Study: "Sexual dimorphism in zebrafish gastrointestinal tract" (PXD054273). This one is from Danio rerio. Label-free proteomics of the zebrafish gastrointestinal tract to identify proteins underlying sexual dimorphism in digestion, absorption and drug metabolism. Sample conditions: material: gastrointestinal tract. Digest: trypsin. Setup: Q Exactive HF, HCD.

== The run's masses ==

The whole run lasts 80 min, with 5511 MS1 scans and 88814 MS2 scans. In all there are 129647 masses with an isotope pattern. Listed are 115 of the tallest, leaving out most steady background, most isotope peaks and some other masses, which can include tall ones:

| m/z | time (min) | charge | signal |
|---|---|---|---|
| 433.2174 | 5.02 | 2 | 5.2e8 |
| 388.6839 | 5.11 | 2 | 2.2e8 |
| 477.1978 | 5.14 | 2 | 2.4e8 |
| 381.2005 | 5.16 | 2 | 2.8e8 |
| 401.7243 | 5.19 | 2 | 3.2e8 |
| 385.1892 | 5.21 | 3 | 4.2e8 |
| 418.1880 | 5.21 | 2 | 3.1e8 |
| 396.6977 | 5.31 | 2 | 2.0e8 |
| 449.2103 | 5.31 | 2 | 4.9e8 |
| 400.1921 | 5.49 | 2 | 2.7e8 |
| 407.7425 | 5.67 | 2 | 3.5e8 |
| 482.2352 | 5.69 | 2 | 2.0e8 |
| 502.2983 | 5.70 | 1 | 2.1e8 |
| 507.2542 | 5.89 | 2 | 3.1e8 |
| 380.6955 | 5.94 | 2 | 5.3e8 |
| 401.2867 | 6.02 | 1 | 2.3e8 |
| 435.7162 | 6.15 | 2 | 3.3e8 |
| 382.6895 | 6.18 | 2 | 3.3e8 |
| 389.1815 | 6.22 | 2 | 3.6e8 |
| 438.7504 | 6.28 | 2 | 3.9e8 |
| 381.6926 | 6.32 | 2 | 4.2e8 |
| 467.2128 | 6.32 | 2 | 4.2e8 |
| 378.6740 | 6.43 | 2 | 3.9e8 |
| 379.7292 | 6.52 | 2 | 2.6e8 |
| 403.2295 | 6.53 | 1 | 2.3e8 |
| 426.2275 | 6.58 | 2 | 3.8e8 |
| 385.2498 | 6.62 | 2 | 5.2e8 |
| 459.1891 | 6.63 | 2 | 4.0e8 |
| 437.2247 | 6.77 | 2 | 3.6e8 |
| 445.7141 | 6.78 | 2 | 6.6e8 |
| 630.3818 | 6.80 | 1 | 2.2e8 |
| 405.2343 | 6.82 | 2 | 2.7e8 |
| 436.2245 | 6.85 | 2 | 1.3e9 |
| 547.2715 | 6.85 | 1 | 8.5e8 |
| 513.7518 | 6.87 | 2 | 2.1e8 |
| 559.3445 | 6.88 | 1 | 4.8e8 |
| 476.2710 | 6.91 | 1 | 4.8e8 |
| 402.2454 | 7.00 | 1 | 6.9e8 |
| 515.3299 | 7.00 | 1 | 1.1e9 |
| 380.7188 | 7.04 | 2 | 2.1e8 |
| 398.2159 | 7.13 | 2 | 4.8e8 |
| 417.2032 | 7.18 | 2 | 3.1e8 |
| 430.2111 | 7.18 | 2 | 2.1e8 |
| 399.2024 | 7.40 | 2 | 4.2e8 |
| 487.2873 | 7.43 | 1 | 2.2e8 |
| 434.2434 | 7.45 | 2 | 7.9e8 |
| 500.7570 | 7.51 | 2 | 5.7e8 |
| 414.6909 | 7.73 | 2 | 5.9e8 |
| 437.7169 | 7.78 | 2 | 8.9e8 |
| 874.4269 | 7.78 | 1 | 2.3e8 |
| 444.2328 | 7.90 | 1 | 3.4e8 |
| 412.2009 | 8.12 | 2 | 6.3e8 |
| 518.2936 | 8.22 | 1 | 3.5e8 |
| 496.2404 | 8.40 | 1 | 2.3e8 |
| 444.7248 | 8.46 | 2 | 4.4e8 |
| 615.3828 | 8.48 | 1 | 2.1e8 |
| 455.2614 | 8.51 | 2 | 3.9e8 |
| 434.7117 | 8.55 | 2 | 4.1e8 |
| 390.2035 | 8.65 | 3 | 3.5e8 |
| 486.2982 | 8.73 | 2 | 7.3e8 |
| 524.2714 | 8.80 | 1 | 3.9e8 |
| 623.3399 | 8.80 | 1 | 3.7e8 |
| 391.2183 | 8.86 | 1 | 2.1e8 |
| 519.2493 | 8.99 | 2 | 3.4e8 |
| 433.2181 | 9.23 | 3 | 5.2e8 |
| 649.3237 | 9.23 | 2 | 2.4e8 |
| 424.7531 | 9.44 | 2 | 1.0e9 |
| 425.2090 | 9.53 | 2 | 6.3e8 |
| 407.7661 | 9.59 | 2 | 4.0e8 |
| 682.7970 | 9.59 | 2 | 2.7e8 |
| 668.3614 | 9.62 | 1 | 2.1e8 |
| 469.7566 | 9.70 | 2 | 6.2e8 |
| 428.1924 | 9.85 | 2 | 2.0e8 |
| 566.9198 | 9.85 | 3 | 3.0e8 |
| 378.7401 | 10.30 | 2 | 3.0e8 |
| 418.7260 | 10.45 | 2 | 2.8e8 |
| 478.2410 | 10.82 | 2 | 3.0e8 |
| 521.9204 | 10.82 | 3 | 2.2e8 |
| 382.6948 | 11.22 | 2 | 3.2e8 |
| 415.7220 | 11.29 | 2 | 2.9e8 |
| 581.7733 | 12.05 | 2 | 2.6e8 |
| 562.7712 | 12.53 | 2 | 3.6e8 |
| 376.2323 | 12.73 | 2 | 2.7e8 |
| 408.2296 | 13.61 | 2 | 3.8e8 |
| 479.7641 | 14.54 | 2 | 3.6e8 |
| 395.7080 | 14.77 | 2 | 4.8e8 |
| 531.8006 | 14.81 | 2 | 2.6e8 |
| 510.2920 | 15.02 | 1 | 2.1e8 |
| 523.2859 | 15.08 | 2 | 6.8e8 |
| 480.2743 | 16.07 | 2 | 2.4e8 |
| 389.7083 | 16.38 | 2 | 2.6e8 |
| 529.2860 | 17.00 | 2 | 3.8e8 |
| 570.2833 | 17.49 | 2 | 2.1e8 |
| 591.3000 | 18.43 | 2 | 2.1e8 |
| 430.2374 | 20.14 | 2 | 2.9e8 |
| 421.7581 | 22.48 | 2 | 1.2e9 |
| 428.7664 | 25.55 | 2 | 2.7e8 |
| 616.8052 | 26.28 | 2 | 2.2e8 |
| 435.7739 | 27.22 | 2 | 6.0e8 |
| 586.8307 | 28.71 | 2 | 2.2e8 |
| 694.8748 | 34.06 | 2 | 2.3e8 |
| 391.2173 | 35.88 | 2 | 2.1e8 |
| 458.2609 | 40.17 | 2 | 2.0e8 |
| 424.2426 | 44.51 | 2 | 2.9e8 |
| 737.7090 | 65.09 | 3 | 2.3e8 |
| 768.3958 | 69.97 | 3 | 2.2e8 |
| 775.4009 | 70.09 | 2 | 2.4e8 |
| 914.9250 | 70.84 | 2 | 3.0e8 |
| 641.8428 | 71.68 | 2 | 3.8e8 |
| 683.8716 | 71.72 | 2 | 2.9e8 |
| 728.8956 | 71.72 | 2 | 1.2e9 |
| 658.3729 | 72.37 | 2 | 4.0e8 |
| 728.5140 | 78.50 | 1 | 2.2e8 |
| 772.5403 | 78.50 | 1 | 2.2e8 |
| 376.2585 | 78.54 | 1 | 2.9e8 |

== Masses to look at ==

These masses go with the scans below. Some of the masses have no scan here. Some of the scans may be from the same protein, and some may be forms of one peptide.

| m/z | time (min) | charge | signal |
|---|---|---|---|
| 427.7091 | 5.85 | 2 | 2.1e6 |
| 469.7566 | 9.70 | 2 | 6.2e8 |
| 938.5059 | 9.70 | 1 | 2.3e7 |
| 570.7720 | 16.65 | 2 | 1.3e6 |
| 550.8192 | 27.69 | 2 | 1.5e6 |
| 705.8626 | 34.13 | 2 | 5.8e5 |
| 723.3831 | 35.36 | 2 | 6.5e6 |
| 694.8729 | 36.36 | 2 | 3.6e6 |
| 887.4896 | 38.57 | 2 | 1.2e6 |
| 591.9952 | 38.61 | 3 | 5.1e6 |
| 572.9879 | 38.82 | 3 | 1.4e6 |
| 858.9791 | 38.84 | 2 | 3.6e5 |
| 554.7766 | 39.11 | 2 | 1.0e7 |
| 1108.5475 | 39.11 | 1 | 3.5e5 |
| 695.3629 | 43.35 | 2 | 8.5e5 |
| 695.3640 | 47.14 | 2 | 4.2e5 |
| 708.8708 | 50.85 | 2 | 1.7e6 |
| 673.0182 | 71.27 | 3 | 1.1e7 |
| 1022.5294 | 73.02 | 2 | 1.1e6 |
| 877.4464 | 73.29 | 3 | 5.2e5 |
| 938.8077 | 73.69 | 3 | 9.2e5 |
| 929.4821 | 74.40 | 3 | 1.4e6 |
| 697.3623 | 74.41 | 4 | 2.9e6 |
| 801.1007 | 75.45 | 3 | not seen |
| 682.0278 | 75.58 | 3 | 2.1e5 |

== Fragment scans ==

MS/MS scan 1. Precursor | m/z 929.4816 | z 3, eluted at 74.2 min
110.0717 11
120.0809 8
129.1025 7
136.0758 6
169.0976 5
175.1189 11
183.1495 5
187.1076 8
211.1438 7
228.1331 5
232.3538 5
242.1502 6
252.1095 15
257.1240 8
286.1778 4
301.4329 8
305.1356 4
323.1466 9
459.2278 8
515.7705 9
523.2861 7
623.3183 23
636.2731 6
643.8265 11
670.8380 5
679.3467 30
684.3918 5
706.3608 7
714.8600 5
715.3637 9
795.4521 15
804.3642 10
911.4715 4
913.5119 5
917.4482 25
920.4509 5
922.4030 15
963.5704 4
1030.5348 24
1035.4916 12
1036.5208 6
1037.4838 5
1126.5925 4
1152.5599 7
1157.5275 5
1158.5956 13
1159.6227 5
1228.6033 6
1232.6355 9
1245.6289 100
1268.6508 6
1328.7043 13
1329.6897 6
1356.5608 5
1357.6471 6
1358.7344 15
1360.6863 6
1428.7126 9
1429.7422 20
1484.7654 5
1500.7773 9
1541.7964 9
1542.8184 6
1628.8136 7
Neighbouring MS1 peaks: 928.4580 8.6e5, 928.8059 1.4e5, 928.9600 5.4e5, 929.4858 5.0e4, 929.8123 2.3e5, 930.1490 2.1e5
Putative peptide: HNAPDTPALLQQAALPLLTNEDC[+57.0215]KR
Assignment confidence: secure
Next best: none in contention
Identified fragments:
- 1245.6289: y10
- 679.3467: b13 2+
- 917.4482: b9
- 1030.5348: b10
- 623.3183: y10 2+
- 1429.7422: y12
- 252.1095: b2
- 1358.7344: y11
- 922.4030: y7
- 1158.5956: b11
- 1035.4916: y8
- 175.1189: y1
- 110.0717: imm(H)
- 643.8265: b12 2+
- 804.3642: b8
- 1232.6355: y22 2+
- 1541.7964: b15
- 323.1466: b3
- 1428.7126: b14
- 515.7705: b10 2+
- 1500.7773: y13
- 715.3637: y12 2+
- 257.1240: int(QQ)
- 459.2278: b9 2+
- 211.1438: int(LP)
- 706.3608: b14-NH3 2+
- 1628.8136: y14
- 636.2731: b6
- 1228.6033: y10-NH3
- 242.1502: int(LQ)
- 1268.6508: b12-H2O
- 183.1495: int(LP-CO)
- 670.8380: b13-NH3 2+
- 714.8600: b14 2+
- 169.0976: int(AP)
- 1126.5925: y20 2+
- 305.1356: b3-H2O

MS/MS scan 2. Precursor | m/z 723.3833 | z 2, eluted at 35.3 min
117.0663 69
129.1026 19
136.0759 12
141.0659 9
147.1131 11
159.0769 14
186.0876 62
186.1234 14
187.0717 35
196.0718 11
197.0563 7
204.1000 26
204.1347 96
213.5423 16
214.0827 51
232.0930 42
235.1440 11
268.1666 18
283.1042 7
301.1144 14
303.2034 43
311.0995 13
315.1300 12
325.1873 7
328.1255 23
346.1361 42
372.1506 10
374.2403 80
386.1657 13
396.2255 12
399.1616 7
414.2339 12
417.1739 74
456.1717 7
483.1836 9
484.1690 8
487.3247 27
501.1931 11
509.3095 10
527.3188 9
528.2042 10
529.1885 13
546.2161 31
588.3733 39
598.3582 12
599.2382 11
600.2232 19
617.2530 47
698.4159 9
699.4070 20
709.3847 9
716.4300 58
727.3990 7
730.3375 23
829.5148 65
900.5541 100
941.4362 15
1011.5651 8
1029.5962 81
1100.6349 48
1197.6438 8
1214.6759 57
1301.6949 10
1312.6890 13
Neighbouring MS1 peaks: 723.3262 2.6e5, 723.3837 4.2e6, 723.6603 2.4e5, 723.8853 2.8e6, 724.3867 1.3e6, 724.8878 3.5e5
Putative peptide: [+57.0215]-SSNAEAIQTIAVGK
Assignment confidence: uncertain
Next best: none in contention
Identified fragments:
- 900.5541: y9
- 204.1347: y2
- 1029.5962: y10
- 374.2403: y4
- 417.1739: b4
- 117.0663: a1
- 829.5148: y8
- 186.0876: int(NA)
- 716.4300: y7
- 1214.6759: y12
- 214.0827: b2-H2O
- 1100.6349: y11
- 617.2530: b6
- 303.2034: y3
- 232.0930: b2
- 346.1361: b3
- 588.3733: y6
- 546.2161: b5
- 487.3247: y5
- 204.1000: a2
- 730.3375: b7
- 328.1255: b3-H2O
- 699.4070: y7-NH3
- 129.1026: y1-H2O
- 600.2232: b6-NH3
- 941.4362: b9-H2O
- 186.1234: y2-H2O
- 529.1885: b5-NH3
- 386.1657: int(NAEA)
- 414.2339: int(AIQT)
- 315.1300: int(NAE)
- 147.1131: y1
- 599.2382: b6-H2O
- 528.2042: b5-H2O
- 698.4159: y7-H2O
- 1197.6438: y12-NH3
- 399.1616: b4-H2O

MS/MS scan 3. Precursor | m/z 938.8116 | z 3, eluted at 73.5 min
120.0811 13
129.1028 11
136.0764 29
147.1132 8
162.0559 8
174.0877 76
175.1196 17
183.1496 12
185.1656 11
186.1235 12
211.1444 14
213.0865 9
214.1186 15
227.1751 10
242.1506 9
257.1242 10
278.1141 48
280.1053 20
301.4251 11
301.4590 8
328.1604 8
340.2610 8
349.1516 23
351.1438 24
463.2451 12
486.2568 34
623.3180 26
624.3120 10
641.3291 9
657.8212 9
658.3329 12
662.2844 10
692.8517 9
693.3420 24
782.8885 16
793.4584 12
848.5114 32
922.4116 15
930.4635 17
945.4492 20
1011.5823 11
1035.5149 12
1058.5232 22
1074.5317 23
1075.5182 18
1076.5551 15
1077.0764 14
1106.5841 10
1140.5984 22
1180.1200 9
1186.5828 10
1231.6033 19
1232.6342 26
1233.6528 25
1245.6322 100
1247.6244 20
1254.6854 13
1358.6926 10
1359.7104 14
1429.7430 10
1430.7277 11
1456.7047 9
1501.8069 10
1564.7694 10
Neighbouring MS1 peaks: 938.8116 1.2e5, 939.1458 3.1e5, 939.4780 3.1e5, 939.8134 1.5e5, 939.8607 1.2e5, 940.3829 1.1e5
Relative to scan 1, this peptide measures about 27.99 Da heavier. The peaks in common include that scan's y1, y7, y10, y10 2+, y12 and y22 2+. Shifted by that mass: that scan's b2 to 280.1053, b3 to 351.1438, b9 to 945.4492, b10 to 1058.5232, b11 to 1186.5828.
Putative peptide: [+27.9949]-HNAPDTPALLQQAALPLLTNEDC[+57.0215]KR
Assignment confidence: uncertain
Next best: none in contention
Identified fragments:
- 1245.6322: y10
- 1232.6342: y22 2+
- 623.3180: y10 2+
- 693.3420: b13 2+
- 351.1438: b3
- 1058.5232: b10
- 1247.6244: b23-H2O 2+
- 945.4492: b9
- 280.1053: b2
- 175.1196: y1
- 922.4116: y7
- 463.2451: y3
- 1358.6926: y11
- 1186.5828: b11
- 1429.7430: y12
- 1456.7047: b14
- 657.8212: b12 2+
- 328.1604: int(QQA)

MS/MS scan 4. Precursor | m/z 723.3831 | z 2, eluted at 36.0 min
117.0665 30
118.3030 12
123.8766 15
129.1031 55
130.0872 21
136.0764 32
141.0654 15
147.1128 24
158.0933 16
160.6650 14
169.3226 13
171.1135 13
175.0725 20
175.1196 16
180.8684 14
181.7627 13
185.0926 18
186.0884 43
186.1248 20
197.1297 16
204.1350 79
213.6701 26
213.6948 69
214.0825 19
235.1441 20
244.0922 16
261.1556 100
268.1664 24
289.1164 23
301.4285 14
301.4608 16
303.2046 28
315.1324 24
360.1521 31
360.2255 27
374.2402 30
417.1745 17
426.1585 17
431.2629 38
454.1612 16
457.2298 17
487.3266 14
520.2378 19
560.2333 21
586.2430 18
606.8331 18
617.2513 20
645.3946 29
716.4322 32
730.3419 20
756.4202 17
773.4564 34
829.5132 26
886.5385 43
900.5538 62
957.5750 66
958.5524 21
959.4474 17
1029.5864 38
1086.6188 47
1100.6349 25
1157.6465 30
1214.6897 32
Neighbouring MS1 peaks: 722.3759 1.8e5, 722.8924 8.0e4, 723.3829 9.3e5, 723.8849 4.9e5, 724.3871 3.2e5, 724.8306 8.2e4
Putative peptide: unidentified

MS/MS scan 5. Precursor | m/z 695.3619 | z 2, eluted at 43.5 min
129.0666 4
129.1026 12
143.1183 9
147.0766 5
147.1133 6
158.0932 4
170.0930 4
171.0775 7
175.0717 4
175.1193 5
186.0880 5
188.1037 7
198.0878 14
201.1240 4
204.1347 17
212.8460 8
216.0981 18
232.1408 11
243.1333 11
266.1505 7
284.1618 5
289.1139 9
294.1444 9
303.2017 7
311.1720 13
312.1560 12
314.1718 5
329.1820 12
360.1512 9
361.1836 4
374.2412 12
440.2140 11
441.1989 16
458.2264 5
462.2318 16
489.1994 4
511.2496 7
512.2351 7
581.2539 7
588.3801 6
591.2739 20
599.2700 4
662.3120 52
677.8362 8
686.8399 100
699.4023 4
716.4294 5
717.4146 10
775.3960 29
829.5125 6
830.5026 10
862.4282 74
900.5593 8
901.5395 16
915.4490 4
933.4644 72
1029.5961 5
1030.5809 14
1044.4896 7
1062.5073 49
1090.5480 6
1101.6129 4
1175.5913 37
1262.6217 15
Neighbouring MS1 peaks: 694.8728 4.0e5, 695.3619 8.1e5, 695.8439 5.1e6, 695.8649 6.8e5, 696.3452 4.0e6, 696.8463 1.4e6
Putative peptide: SSNAEAIQ[+0.9840]TIAVGK
Assignment confidence: secure
Next best: none in contention
Identified fragments:
- 204.1347: y2
- 901.5395: y9
- 1030.5809: y10
- 129.1026: y1-H2O
- 374.2412: y4
- 830.5026: y8
- 717.4146: y7
- 360.1512: b4
- 289.1139: b3
- 303.2017: y3
- 588.3801: y6
- 147.1133: y1
- 314.1718: int(EAI)
- 147.0766: a2
- 175.0717: b2
- 1101.6129: y11
- 699.4023: y7-H2O
- 489.1994: b5

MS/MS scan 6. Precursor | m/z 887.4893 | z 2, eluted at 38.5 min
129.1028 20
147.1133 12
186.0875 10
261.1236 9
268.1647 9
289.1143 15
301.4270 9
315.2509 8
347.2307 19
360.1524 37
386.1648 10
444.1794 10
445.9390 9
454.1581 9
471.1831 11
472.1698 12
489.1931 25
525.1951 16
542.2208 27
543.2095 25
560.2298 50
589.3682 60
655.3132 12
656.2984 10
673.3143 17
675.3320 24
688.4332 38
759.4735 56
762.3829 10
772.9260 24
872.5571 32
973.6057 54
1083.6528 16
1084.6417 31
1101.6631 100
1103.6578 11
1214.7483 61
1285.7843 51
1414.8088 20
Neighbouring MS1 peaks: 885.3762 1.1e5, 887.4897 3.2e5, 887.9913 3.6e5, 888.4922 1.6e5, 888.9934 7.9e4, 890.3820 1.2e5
Compared with scan 5, this peptide measures about 384.25 Da heavier. Recurring here: that scan's b3, b4, b5 and y1. Moved by the same mass: that scan's y7 to 1101.6631 (y10 here), y8 to 1214.7483 (y11 here), y9 to 1285.7843 (y12 here).
Putative peptide: SSNAEAIQTIAVGK[+57.0215]SIK
Assignment confidence: favoured
Next best: none in contention
Identified fragments:
- 1101.6631: y10
- 1214.7483: y11
- 589.3682: y5
- 759.4735: y7
- 973.6057: y9
- 1285.7843: y12
- 560.2298: b6
- 688.4332: y6
- 360.1524: b4
- 872.5571: y8
- 1084.6417: y10-NH3
- 542.2208: b6-H2O
- 543.2095: b6-NH3
- 489.1931: b5
- 129.1028: y1-H2O
- 347.2307: y3
- 673.3143: b7
- 1083.6528: y10-H2O
- 289.1143: b3
- 147.1133: y1
- 472.1698: b5-NH3
- 655.3132: b7-H2O
- 471.1831: b5-H2O
- 386.1648: int(NAEA)
- 186.0875: int(NA)
- 261.1236: a3

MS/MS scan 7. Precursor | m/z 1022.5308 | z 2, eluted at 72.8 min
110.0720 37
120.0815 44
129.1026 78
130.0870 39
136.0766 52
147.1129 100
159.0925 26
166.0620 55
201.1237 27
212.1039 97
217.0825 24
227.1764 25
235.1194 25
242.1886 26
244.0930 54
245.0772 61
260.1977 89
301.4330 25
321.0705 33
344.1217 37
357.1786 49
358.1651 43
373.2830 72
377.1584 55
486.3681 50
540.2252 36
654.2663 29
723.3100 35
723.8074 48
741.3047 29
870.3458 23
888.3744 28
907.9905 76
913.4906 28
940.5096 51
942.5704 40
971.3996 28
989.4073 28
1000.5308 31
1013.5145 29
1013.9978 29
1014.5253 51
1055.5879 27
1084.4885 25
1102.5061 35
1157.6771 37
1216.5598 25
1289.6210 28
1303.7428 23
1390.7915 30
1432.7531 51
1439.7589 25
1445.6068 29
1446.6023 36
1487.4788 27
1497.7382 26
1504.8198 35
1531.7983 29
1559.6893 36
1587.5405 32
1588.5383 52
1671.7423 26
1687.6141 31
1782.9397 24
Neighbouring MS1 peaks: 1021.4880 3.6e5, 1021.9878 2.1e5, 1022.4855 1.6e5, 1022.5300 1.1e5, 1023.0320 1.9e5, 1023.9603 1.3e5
Putative peptide: HPNFNMFTINNDILLIK
Assignment confidence: probable
Next best: none in contention
Identified fragments:
- 147.1129: y1
- 260.1977: y2
- 129.1026: y1-H2O
- 373.2830: y3
- 486.3681: y4
- 723.8074: b12 2+ isotope
- 120.0815: imm(F)
- 942.5704: y8
- 130.0870: y1-NH3
- 110.0720: imm(H)
- 344.1217: int(NND)
- 1446.6023: b12 isotope
- 540.2252: int(FNMF)
- 723.3100: b12 2+
- 1102.5061: b9
- 741.3047: b6
- 1013.5145: parent-H2O 2+
- 1531.7983: y13-NH3
- 1445.6068: b12
- 888.3744: b7
- 242.1886: y2-H2O
- 235.1194: b2
- 1084.4885: b9-H2O
- 1216.5598: b10
- 1303.7428: y11

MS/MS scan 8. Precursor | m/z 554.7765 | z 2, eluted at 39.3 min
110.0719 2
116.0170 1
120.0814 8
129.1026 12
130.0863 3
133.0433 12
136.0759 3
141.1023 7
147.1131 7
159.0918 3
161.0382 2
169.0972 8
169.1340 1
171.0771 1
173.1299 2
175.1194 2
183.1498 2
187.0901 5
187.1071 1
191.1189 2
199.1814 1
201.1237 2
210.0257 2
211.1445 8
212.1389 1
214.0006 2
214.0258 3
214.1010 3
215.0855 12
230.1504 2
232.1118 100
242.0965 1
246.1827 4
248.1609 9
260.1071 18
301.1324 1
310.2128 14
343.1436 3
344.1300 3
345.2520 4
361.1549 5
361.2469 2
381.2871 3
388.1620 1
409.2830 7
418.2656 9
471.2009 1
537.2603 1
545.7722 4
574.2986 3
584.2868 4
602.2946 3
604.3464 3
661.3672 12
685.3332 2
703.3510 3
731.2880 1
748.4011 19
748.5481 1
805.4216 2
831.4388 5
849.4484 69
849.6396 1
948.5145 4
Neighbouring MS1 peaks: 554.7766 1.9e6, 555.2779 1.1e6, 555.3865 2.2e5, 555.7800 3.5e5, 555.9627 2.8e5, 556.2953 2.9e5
Putative peptide: C[+57.0215]VTSGWGLTK
Assignment confidence: secure
Next best: none in contention
Identified fragments:
- 232.1118: a2
- 849.4484: y8
- 748.4011: y7
- 260.1071: b2
- 133.0433: a1
- 661.3672: y6
- 129.1026: y1-H2O
- 248.1609: y2
- 418.2656: y4
- 147.1131: y1
- 361.1549: b3
- 831.4388: y8-H2O
- 948.5145: y9
- 545.7722: parent-H2O 2+
- 604.3464: y5
- 130.0863: y1-NH3
- 343.1436: b3-H2O
- 159.0918: imm(W)
- 361.2469: y3
- 201.1237: int(VT)
- 173.1299: int(VT-CO)
- 230.1504: y2-H2O
- 301.1324: int(GWG)
- 242.0965: b2-H2O
- 388.1620: int(SGWG)

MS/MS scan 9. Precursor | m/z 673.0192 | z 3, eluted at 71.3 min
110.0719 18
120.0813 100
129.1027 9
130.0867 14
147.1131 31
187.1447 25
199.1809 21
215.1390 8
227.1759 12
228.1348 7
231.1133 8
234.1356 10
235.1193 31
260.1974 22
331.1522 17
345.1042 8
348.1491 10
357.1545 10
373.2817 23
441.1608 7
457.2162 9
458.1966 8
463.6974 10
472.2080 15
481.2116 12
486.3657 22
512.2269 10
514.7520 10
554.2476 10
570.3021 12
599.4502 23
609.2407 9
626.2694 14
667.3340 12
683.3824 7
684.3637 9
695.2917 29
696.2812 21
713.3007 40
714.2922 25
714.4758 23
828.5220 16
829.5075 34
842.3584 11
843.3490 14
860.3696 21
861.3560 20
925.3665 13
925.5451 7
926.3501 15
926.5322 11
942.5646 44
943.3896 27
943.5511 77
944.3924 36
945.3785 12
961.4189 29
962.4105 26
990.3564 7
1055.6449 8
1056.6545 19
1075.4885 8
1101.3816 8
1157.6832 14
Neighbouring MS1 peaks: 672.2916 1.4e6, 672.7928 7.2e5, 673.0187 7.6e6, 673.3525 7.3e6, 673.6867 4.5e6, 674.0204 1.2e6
Putative peptide: not identified

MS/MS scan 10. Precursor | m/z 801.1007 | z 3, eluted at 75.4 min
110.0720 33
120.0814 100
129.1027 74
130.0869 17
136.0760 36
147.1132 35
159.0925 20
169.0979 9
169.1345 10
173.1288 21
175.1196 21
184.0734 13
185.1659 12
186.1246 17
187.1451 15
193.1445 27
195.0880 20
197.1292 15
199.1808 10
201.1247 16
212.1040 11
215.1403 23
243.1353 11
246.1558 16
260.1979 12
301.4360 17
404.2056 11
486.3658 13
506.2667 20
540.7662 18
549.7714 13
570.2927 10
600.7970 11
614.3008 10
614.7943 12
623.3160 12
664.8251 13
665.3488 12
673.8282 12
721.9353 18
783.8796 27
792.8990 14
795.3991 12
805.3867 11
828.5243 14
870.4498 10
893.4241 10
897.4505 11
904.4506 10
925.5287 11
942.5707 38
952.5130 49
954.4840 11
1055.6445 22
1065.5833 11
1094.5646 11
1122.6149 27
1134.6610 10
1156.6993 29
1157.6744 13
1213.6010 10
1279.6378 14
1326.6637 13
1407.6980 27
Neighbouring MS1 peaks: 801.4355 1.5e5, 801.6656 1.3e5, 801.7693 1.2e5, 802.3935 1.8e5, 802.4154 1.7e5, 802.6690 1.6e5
Putative peptide: SIKH[+57.0215]PNYNSFTINNDILLIK
Assignment confidence: uncertain
Next best: SIK[+57.0215]HPNYNSFTINNDILLIK - outside chance
Identified fragments (top candidate):
- 120.0814: imm(F)
- 129.1027: y1-H2O
- 942.5707: y8
- 136.0760: imm(Y)
- 147.1132: y1
- 110.0720: imm(H)
- 1156.6993: y10
- 215.1403: int(TI)
- 1055.6445: y9
- 173.1288: a2
- 506.2667: b4-NH3
- 540.7662: b9-H2O 2+
- 130.0869: y1-NH3
- 201.1247: b2
- 187.1451: y3 2+
- 197.1292: int(TI-H2O)
- 828.5243: y7
- 549.7714: b9 2+
- 486.3658: y4
- 664.8251: b11-H2O 2+
- 673.8282: b11 2+
- 260.1979: y2
- 623.3160: b10 2+
- 614.7943: b10-NH3 2+
- 925.5287: y8-NH3
- 212.1040: int(PN)
- 897.4505: b7
- 893.4241: b15-NH3 2+
- 614.3008: b10-H2O 2+

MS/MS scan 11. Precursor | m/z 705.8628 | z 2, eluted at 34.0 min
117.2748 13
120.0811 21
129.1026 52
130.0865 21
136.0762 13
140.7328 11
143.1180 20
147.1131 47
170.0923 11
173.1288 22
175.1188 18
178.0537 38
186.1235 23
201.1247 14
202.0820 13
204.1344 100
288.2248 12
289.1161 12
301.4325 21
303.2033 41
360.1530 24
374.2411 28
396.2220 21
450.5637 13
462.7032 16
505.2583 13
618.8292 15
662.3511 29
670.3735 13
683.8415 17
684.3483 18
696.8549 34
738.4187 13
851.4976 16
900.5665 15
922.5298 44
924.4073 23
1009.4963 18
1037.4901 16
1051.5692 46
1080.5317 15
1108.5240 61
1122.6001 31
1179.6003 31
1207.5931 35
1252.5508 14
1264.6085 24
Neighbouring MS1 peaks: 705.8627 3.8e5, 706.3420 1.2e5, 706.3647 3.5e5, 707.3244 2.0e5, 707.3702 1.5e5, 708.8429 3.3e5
Putative peptide: no peptide assigned

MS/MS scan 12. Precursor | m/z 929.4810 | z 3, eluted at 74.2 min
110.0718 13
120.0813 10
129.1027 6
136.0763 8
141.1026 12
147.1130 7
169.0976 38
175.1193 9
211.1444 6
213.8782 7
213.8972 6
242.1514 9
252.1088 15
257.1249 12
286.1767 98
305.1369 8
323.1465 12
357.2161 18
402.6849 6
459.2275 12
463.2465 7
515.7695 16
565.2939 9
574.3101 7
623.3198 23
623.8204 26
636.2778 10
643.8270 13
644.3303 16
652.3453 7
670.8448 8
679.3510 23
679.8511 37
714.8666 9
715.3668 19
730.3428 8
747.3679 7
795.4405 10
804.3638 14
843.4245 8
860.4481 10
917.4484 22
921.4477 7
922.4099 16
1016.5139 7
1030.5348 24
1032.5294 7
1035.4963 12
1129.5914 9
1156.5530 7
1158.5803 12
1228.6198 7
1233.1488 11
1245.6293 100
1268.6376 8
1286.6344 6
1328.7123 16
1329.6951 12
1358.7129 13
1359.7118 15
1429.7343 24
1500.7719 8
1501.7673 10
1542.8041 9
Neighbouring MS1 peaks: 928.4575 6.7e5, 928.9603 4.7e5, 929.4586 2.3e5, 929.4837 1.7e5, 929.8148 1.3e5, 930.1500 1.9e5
Same precursor as scan 1 and at about the same time. Recurring here: scan 1's y7, y8, y10, y10 2+, y11, y12, y12 2+ and y13.
Putative peptide: HNAPDTPALLQQAALPLLTNEDC[+57.0215]KR
Assignment confidence: secure
Next best: none in contention
Identified fragments:
- 1245.6293: y10
- 169.0976: int(AP)
- 679.8511: y11 2+
- 623.8204: y10 2+ isotope
- 1429.7343: y12
- 1030.5348: b10
- 623.3198: y10 2+
- 679.3510: b13 2+
- 917.4484: b9
- 715.3668: y12 2+
- 515.7695: b10 2+
- 644.3303: b12 2+ isotope
- 922.4099: y7
- 252.1088: b2
- 1359.7118: y11 isotope
- 804.3638: b8
- 643.8270: b12 2+
- 1358.7129: y11
- 110.0718: imm(H)
- 1158.5803: b11
- 323.1465: b3
- 141.1026: int(AP-CO)
- 257.1249: int(QQ)
- 459.2275: b9 2+
- 1035.4963: y8
- 1501.7673: y13 isotope
- 636.2778: b6
- 175.1193: y1
- 714.8666: b14 2+
- 242.1514: int(LQ)
- 1268.6376: b12-H2O
- 1500.7719: y13
- 305.1369: b3-H2O
- 670.8448: b13-NH3 2+
- 463.2465: y3
- 402.6849: b8 2+
- 1286.6344: b12
- 211.1444: int(LP)

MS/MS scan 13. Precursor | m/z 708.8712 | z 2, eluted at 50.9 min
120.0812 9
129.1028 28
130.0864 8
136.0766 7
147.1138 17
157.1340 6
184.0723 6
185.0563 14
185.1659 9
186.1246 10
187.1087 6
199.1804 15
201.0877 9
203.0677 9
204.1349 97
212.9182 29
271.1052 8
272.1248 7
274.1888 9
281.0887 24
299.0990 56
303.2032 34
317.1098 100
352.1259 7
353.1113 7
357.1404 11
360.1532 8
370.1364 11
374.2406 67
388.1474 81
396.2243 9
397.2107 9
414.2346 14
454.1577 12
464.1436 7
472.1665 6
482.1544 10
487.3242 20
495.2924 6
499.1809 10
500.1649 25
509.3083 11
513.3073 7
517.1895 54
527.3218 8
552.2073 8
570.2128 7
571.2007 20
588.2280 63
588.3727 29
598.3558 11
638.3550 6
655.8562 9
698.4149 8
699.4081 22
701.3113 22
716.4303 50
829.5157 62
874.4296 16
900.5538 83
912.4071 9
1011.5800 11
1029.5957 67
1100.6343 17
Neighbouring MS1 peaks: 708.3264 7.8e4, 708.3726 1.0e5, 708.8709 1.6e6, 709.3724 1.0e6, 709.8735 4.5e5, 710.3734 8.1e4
Compared with scan 5, this peptide measures about 27.02 Da heavier. The peaks in common include that scan's y1, y2, y3, y4 and y6.
Putative peptide: [+27.9949]-SSNAEAIQTIAVGK
Assignment confidence: favoured
Next best: S[+27.9949]SNAEAIQTIAVGK - outside chance; SS[+27.9949]NAEAIQTIAVGK - outside chance
Identified fragments (top candidate):
- 317.1098: b3
- 204.1349: y2
- 900.5538: y9
- 388.1474: b4
- 374.2406: y4
- 1029.5957: y10
- 588.2280: b6
- 829.5157: y8
- 299.0990: b3-H2O
- 517.1895: b5
- 716.4303: y7
- 303.2032: y3
- 588.3727: y6
- 129.1028: y1-H2O
- 500.1649: b5-NH3
- 699.4081: y7-NH3
- 701.3113: b7
- 571.2007: b6-NH3
- 487.3242: y5
- 147.1138: y1
- 1100.6343: y11
- 414.2346: int(AIQT)
- 185.0563: b2-H2O
- 370.1364: b4-H2O
- 1011.5800: y10-H2O
- 499.1809: b5-H2O
- 186.1246: y2-H2O
- 912.4071: b9-H2O
- 201.0877: int(AE)
- 203.0677: b2
- 130.0864: y1-NH3
- 698.4149: y7-H2O
- 360.1532: a4
- 570.2128: b6-H2O
- 272.1248: int(AEA)
- 187.1087: y2-NH3

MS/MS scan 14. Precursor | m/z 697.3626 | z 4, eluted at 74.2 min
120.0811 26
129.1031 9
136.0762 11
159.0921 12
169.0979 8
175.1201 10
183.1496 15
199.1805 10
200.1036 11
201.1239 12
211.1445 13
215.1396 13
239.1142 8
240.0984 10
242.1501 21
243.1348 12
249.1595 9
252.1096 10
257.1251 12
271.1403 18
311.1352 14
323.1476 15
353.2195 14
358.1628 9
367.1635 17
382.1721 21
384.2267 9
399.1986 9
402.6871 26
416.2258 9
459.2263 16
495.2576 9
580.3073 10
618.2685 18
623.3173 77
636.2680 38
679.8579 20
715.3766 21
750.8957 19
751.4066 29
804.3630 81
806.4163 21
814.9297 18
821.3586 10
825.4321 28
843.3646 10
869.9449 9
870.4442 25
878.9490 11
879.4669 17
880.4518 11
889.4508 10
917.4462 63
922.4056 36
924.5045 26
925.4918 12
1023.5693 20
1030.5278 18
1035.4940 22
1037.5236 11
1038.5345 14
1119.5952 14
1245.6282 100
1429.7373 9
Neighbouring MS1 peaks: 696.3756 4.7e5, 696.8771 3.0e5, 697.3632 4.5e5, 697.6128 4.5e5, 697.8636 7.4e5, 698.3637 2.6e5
Same neutral mass as scan 12, at another charge and at about the same time. Recurring here: that scan's y1, y7, y8, y10, y10 2+, y11 2+, y12 and y12 2+.
Putative peptide: HNAPDTPALLQQAALPLLTNEDC[+57.0215]KR
Assignment confidence: secure
Next best: none in contention
Identified fragments:
- 1245.6282: y10
- 804.3630: b8
- 623.3173: y10 2+
- 917.4462: b9
- 636.2680: b6
- 922.4056: y7
- 751.4066: y20 3+
- 402.6871: b8 2+
- 924.5045: b18-NH3 2+
- 870.4442: y15-NH3 2+
- 1035.4940: y8
- 806.4163: y14-NH3 2+
- 242.1501: int(LQ)
- 715.3766: y12 2+
- 679.8579: y11 2+
- 750.8957: y13 2+
- 814.9297: y14 2+
- 1030.5278: b10
- 271.1403: int(QAA)
- 618.2685: b6-H2O
- 367.1635: b7 2+
- 459.2263: b9 2+
- 183.1496: int(LP-CO)
- 323.1476: b3
- 353.2195: int(AALP)
- 211.1445: int(LP)
- 215.1396: int(LT)
- 257.1251: int(QQ)
- 878.9490: y15 2+
- 200.1036: int(QA)
- 821.3586: y6
- 889.4508: a9
- 175.1201: y1
- 252.1096: b2
- 399.1986: int(QQAA)
- 869.9449: y15-H2O 2+
- 1429.7373: y12
- 358.1628: b7-H2O 2+
- 384.2267: int(QAAL)
- 169.0979: int(AP)

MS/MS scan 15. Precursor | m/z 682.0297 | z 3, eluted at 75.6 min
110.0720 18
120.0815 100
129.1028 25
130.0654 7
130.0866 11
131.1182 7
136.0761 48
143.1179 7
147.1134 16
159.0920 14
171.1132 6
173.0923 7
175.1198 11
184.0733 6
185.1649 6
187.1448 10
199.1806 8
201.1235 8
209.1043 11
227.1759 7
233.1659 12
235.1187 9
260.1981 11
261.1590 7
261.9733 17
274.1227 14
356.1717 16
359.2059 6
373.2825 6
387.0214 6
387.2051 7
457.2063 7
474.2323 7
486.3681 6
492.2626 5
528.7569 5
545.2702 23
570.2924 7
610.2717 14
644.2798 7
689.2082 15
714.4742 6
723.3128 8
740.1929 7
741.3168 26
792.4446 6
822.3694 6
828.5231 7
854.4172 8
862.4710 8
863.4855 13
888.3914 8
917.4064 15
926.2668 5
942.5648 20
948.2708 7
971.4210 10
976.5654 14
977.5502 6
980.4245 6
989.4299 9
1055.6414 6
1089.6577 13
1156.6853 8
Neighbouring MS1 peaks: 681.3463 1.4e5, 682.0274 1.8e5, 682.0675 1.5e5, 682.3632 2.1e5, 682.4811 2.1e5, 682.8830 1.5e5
The same neutral mass as scan 7, in a different charge state, but 3 min later. Shared peaks include that scan's b6, b7, b12 2+, y1, y2, y3, y4 and y8.
Putative peptide: HPNFNMFTINNDILLIK
Assignment confidence: secure
Next best: none in contention
Identified fragments:
- 120.0815: imm(F)
- 741.3168: b6
- 129.1028: y1-H2O
- 942.5648: y8
- 110.0720: imm(H)
- 147.1134: y1
- 610.2717: b5
- 130.0866: y1-NH3
- 260.1981: y2
- 971.4210: b8-H2O
- 187.1448: y3 2+
- 235.1187: b2
- 989.4299: b8
- 723.3128: b12 2+
- 199.1806: int(IL-CO)
- 888.3914: b7
- 1156.6853: y10
- 457.2063: int(INND)
- 828.5231: y7
- 227.1759: int(IL)
- 373.2825: y3
- 486.3681: y4
- 714.4742: y6
- 1055.6414: y9

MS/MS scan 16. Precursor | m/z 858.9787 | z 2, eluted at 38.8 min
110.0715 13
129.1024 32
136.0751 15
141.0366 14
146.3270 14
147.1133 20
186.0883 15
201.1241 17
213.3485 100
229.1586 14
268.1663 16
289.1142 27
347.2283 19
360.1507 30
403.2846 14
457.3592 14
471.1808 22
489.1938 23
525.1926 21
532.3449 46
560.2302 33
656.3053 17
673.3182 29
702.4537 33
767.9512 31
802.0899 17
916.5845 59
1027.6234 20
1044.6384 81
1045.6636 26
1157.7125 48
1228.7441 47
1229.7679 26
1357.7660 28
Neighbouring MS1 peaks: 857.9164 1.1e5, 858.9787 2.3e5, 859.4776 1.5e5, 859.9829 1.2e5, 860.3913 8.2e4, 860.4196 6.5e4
Relative to scan 5, the neutral mass is about 327.23 Da heavier. Recurring here: that scan's b3, b4, b5 and y1. Shifted by that mass: that scan's y7 to 1044.6384 (y10 here), y8 to 1157.7125 (y11 here).
Putative peptide: SSNAEAIQTIAVGKSIK
Assignment confidence: secure
Next best: none in contention
Identified fragments:
- 1044.6384: y10
- 916.5845: y9
- 1157.7125: y11
- 532.3449: y5
- 702.4537: y7
- 560.2302: b6
- 129.1024: y1-H2O
- 360.1507: b4
- 673.3182: b7
- 289.1142: b3
- 489.1938: b5
- 471.1808: b5-H2O
- 147.1133: y1
- 1027.6234: y10-NH3
- 347.2283: y3
- 201.1241: int(SI)
- 186.0883: int(NA)

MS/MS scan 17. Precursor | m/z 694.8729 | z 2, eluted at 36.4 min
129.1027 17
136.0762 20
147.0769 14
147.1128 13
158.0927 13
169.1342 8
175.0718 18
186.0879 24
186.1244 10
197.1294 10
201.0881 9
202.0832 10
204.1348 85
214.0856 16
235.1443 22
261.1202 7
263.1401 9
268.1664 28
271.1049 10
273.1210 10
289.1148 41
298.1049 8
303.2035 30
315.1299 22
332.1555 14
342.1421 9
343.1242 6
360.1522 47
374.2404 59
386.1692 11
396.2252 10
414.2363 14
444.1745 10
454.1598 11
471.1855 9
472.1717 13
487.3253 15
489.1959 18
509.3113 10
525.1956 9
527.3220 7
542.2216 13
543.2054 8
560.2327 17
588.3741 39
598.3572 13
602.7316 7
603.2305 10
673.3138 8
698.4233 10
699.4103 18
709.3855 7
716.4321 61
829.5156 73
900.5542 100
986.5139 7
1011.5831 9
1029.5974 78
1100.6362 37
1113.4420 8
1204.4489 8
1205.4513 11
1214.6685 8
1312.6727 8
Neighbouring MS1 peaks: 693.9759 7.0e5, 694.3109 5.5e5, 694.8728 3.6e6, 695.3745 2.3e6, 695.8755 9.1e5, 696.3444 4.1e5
Relative to scan 5, the neutral mass is about 0.98 Da lighter. Shared peaks include that scan's b3, b4, b5, y1, y2, y3, y4 and y6. Shifted by that mass: that scan's y7 to 716.4321, y8 to 829.5156, y9 to 900.5542, y10 to 1029.5974, y11 to 1100.6362.
Putative peptide: SSNAEAIQTIAVGK
Assignment confidence: secure
Next best: none in contention
Identified fragments:
- 900.5542: y9
- 204.1348: y2
- 1029.5974: y10
- 829.5156: y8
- 716.4321: y7
- 374.2404: y4
- 360.1522: b4
- 289.1148: b3
- 588.3741: y6
- 1100.6362: y11
- 303.2035: y3
- 186.0879: int(NA)
- 315.1299: int(NAE)
- 489.1959: b5
- 699.4103: y7-NH3
- 175.0718: b2
- 560.2327: b6
- 129.1027: y1-H2O
- 487.3253: y5
- 332.1555: a4
- 147.0769: a2
- 414.2363: int(AIQT)
- 158.0927: int(NA-CO)
- 542.2216: b6-H2O
- 472.1717: b5-NH3
- 147.1128: y1
- 386.1692: int(NAEA)
- 273.1210: int(SNA)
- 271.1049: b3-H2O
- 202.0832: int(SN)
- 186.1244: y2-H2O
- 698.4233: y7-H2O
- 201.0881: int(AE)
- 1011.5831: y10-H2O
- 471.1855: b5-H2O
- 342.1421: b4-H2O
- 543.2054: b6-NH3
- 1214.6685: y12
- 673.3138: b7
- 261.1202: a3
- 343.1242: b4-NH3

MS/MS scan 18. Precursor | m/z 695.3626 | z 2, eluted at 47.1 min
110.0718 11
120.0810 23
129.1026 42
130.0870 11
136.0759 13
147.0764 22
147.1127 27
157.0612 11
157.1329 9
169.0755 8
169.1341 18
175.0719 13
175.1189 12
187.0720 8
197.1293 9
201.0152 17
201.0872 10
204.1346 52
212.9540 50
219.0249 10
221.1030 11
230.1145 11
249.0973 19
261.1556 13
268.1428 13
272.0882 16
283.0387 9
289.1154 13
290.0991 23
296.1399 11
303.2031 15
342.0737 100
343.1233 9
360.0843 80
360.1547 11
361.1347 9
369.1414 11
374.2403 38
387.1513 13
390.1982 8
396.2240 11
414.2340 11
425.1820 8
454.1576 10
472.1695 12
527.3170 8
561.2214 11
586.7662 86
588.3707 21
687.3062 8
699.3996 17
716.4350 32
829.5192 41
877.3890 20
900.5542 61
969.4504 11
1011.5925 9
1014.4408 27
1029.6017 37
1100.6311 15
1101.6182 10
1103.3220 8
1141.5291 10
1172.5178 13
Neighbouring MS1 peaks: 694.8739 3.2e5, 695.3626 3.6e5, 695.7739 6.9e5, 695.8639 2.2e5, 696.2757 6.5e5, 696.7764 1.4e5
Same precursor as scan 5, but 4 min later. A modification may sit on another residue here, which would move the fragments between the two sites. Shared peaks include scan 5's b2, y1, y2, y3, y4 and y6.
Putative peptide: SSN[+0.9840]AEAIQTIAVGK
Assignment confidence: secure
Next best: none in contention
Identified fragments:
- 900.5542: y9
- 204.1346: y2
- 129.1026: y1-H2O
- 829.5192: y8
- 374.2403: y4
- 1029.6017: y10
- 716.4350: y7
- 147.1127: y1
- 290.0991: b3
- 147.0764: a2
- 588.3707: y6
- 699.3996: y7-NH3
- 272.0882: b3-H2O
- 303.2031: y3
- 1100.6311: y11
- 175.0719: b2
- 387.1513: int(N[+0.9840]AEA)
- 472.1695: b5-H2O
- 561.2214: b6
- 157.0612: b2-H2O
- 130.0870: y1-NH3
- 414.2340: int(AIQT)
- 343.1233: b4-H2O
- 361.1347: b4
- 1011.5925: y10-H2O

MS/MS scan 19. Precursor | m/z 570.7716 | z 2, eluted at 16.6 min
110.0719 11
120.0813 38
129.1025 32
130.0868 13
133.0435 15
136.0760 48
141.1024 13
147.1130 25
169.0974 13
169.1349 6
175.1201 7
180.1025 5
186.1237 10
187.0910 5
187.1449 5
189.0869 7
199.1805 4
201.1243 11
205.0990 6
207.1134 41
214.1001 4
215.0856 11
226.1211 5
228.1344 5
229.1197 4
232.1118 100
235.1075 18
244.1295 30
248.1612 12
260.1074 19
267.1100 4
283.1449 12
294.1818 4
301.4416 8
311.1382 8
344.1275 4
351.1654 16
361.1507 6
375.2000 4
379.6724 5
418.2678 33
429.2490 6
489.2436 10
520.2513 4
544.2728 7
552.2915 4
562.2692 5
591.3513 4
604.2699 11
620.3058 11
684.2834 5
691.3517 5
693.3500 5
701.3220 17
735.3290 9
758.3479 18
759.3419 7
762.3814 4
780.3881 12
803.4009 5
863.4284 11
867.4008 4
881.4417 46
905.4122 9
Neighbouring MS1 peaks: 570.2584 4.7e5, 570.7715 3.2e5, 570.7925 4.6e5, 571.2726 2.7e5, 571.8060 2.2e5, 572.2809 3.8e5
Against scan 8, the neutral mass is about 31.99 Da heavier. Shared peaks include scan 8's b2, b3, y1, y2 and y4. Shifted by that mass: that scan's y6 to 693.3500, y7 to 780.3881, y8 to 881.4417.
Putative peptide: C[+57.0215]VTSGW[+31.9898]GLTK
Assignment confidence: probable
Next best: none in contention
Identified fragments:
- 232.1118: a2
- 881.4417: y8
- 418.2678: y4
- 129.1025: y1-H2O
- 147.1130: y1
- 260.1074: b2
- 133.0435: a1
- 130.0868: y1-NH3
- 780.3881: y7
- 248.1612: y2
- 863.4284: y8-H2O
- 361.1507: b3
- 693.3500: y6
- 762.3814: y7-H2O

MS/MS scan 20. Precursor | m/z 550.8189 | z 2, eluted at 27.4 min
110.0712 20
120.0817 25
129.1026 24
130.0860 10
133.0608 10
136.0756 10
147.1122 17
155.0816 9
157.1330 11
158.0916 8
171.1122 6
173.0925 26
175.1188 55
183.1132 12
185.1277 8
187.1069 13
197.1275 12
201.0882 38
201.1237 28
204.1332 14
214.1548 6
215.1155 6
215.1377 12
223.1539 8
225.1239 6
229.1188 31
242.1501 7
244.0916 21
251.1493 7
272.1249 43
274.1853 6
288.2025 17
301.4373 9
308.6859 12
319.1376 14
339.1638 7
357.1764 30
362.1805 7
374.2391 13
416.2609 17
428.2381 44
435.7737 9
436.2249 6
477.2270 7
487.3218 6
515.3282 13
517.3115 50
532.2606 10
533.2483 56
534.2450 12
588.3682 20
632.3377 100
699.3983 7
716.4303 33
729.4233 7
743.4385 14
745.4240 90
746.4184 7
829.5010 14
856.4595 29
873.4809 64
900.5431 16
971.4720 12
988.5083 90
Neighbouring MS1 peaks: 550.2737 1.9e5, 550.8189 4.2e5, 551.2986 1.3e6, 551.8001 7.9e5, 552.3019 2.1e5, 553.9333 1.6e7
Compared with scan 17, the neutral mass is about 288.11 Da lighter. The peaks in common include scan 17's y1, y2, y4, y5, y6, y7, y8 and y9. Shifted by that mass: that scan's b5 to 201.0882 (b2 here), b6 to 272.1249 (b3 here).
Putative peptide: AEAIQTIAVGK
Assignment confidence: secure
Next best: none in contention
Identified fragments:
- 272.1249: b3
- 201.0882: b2
- 716.4303: y7
- 173.0925: a2
- 129.1026: y1-H2O
- 588.3682: y6
- 147.1122: y1
- 900.5431: y9
- 204.1332: y2
- 829.5010: y8
- 187.1069: y2-NH3
- 374.2391: y4
- 130.0860: y1-NH3
- 699.3983: y7-NH3
- 487.3218: y5

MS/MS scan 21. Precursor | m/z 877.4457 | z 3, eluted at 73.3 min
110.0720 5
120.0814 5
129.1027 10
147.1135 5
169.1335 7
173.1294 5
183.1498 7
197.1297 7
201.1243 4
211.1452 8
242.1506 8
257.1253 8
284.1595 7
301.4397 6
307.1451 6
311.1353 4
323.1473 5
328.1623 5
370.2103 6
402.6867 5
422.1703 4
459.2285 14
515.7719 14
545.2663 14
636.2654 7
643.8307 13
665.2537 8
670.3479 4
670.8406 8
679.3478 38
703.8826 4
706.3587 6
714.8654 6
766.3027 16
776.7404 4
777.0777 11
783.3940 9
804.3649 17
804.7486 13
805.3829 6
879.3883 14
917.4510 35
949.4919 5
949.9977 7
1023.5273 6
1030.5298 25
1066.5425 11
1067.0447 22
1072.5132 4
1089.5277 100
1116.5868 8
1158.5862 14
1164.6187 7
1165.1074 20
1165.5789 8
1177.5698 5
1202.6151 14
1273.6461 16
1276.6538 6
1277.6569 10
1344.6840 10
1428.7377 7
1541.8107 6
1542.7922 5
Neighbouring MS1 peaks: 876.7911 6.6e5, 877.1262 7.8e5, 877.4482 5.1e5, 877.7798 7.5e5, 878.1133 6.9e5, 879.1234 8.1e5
Against scan 12, the neutral mass is about 156.11 Da lighter. Shared peaks include scan 12's b9, b9 2+, b10, b10 2+, b11, b12 2+, b13 2+ and b14 2+. Shifted by that mass, divided by the ion's charge: scan 12's y3 to 307.1451 (y2 here), y7 to 766.3027 (y6 here), y8 to 879.3883 (y7 here), y10 to 1089.5277 (y9 here), y10 2+ to 545.2663 (y9 2+ here).
Putative peptide: HNAPDTPALLQQAALPLLTNEDC[+57.0215]K
Assignment confidence: secure
Next best: none in contention
Identified fragments:
- 1089.5277: y9
- 679.3478: b13 2+
- 917.4510: b9
- 1030.5298: b10
- 804.3649: b8
- 766.3027: y6
- 1273.6461: y11
- 1158.5862: b11
- 545.2663: y9 2+
- 515.7719: b10 2+
- 1202.6151: y10
- 459.2285: b9 2+
- 879.3883: y7
- 643.8307: b12 2+
- 1344.6840: y12
- 129.1027: y1-H2O
- 242.1506: int(LQ)
- 670.8406: b13-NH3 2+
- 257.1253: int(QQ)
- 665.2537: y5
- 211.1452: int(LP)
- 1428.7377: b14
- 183.1498: int(LP-CO)
- 714.8654: b14 2+
- 1541.8107: b15
- 706.3587: b14-NH3 2+
- 370.2103: int(LQQ)
- 307.1451: y2
- 147.1135: y1
- 323.1473: b3
- 402.6867: b8 2+
- 328.1623: int(QQA)
- 110.0720: imm(H)
- 670.3479: b13-H2O 2+
- 422.1703: y3
- 1072.5132: y9-NH3

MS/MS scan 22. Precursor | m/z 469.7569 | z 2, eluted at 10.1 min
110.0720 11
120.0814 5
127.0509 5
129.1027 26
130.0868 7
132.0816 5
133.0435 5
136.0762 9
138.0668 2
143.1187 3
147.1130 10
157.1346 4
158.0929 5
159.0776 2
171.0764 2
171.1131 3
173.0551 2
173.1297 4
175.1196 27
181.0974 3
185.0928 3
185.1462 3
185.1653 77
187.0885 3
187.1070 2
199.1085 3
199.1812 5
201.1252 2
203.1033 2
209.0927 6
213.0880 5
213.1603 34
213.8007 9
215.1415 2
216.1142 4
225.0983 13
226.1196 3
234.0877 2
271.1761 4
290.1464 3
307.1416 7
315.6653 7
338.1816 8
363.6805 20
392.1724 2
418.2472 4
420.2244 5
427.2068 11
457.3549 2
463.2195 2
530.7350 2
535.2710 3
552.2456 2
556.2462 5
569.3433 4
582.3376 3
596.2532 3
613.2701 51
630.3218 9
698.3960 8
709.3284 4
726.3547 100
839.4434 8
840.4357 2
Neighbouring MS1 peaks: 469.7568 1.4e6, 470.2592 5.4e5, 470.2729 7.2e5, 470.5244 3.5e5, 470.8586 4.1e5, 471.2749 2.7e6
Putative peptide: VILGEHDR
Assignment confidence: secure
Next best: none in contention
Identified fragments:
- 726.3547: y6
- 185.1653: a2
- 613.2701: y5
- 213.1603: b2
- 175.1196: y1
- 363.6805: y6 2+
- 110.0720: imm(H)
- 427.2068: y3
- 839.4434: y7
- 307.1416: y5 2+
- 420.2244: y7 2+
- 556.2462: y4
- 158.0929: y1-NH3
- 709.3284: y6-NH3
- 171.1131: int(LG)
- 143.1187: int(LG-CO)
- 290.1464: y2

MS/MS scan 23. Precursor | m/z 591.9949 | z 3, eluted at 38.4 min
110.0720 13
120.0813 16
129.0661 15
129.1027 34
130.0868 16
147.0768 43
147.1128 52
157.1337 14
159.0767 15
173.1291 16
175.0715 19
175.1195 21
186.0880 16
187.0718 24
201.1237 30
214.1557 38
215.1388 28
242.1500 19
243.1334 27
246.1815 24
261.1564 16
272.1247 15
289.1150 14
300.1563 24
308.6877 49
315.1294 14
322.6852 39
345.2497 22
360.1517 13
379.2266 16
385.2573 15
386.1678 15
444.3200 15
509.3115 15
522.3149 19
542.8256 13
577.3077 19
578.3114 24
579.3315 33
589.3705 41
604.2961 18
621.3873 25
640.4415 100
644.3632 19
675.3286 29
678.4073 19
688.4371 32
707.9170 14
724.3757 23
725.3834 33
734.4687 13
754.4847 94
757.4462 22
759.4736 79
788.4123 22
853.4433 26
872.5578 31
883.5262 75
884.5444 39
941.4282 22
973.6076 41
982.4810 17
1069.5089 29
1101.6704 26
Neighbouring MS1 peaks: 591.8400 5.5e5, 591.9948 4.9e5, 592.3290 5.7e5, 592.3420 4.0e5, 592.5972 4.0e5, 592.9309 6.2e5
Compared with scan 16, this peptide measures about 57.02 Da heavier. The peaks in common include scan 16's b3, b4 and y1. Shifted by that mass: that scan's y5 to 589.3705, y7 to 759.4736, y9 to 973.6076, y10 to 1101.6704.
Putative peptide: SSNAEAIQTIAVGK[+57.0215]SIK
Assignment confidence: favoured
Next best: none in contention
Identified fragments:
- 759.4736: y7
- 147.1128: y1
- 147.0768: a2
- 589.3705: y5
- 973.6076: y9
- 129.1027: y1-H2O
- 688.4371: y6
- 872.5578: y8
- 1069.5089: b11-NH3
- 1101.6704: y10
- 175.0715: b2
- 130.0868: y1-NH3
- 386.1678: int(NAEA)
- 272.1247: int(AEA)
- 315.1294: int(NAE)
- 289.1150: b3
- 707.9170: y13 2+
- 542.8256: y10-NH3 2+
- 360.1517: b4

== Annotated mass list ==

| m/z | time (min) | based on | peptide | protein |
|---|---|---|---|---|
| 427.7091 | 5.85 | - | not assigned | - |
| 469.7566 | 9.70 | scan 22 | VILGEHDR | ctrb.1 |
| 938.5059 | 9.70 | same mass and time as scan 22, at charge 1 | VILGEHDR | ctrb.1 |
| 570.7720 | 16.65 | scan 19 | C[+57.0215]VTSGW[+31.9898]GLTK | a variant or close relative of ctrb.1 |
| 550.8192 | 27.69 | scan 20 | AEAIQTIAVGK | ctrb.1 |
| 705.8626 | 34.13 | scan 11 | not assigned | - |
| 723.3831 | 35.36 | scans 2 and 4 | [+57.0215]-SSNAEAIQTIAVGK (only a guess) | ctrb.1, if the peptide is right |
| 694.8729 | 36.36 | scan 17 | SSNAEAIQTIAVGK | ctrb.1 |
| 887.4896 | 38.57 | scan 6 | SSNAEAIQTIAVGK[+57.0215]SIK (uncertain) | ctrb.1, if the peptide is right |
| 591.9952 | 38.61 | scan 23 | SSNAEAIQTIAVGK[+57.0215]SIK (uncertain) | ctrb.1, if the peptide is right |
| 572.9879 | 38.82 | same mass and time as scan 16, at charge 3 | SSNAEAIQTIAVGKSIK | ctrb.1 |
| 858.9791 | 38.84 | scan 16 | SSNAEAIQTIAVGKSIK | ctrb.1 |
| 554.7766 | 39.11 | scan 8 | C[+57.0215]VTSGWGLTK | a variant or close relative of ctrb.1 |
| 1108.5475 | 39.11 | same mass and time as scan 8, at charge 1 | C[+57.0215]VTSGWGLTK | a variant or close relative of ctrb.1 |
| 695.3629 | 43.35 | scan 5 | SSNAEAIQ[+0.9840]TIAVGK | ctrb.1 |
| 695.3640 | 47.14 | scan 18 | SSN[+0.9840]AEAIQTIAVGK | ctrb.1 |
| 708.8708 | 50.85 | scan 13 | [+27.9949]-SSNAEAIQTIAVGK (site uncertain) | ctrb.1 |
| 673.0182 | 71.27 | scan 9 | not assigned | - |
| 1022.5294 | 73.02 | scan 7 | HPNFNMFTINNDILLIK | a variant or close relative of ctrb.1 |
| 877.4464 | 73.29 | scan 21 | HNAPDTPALLQQAALPLLTNEDC[+57.0215]K | a variant or close relative of ctrb.1 |
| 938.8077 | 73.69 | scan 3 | [+27.9949]-HNAPDTPALLQQAALPLLTNEDC[+57.0215]KR (uncertain) | a variant or close relative of ctrb.1, if the peptide is right |
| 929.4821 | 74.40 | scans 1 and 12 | HNAPDTPALLQQAALPLLTNEDC[+57.0215]KR | a variant or close relative of ctrb.1 |
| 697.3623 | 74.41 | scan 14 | HNAPDTPALLQQAALPLLTNEDC[+57.0215]KR | a variant or close relative of ctrb.1 |
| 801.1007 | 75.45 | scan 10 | SIKH[+57.0215]PNYNSFTINNDILLIK (only a guess) | ctrb.1, if the peptide is right |
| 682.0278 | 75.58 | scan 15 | HPNFNMFTINNDILLIK | a variant or close relative of ctrb.1 |

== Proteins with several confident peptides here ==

- Scans 1, 5, 7, 8, 12, 13, 14, 15, 16, 17, 18, 19, 20, 21 and 22: 8 peptides of chymotrypsin (ctrb.1, Q7SX97) or of its close relatives. Scans 2, 3, 6, 10 and 23 may belong here too.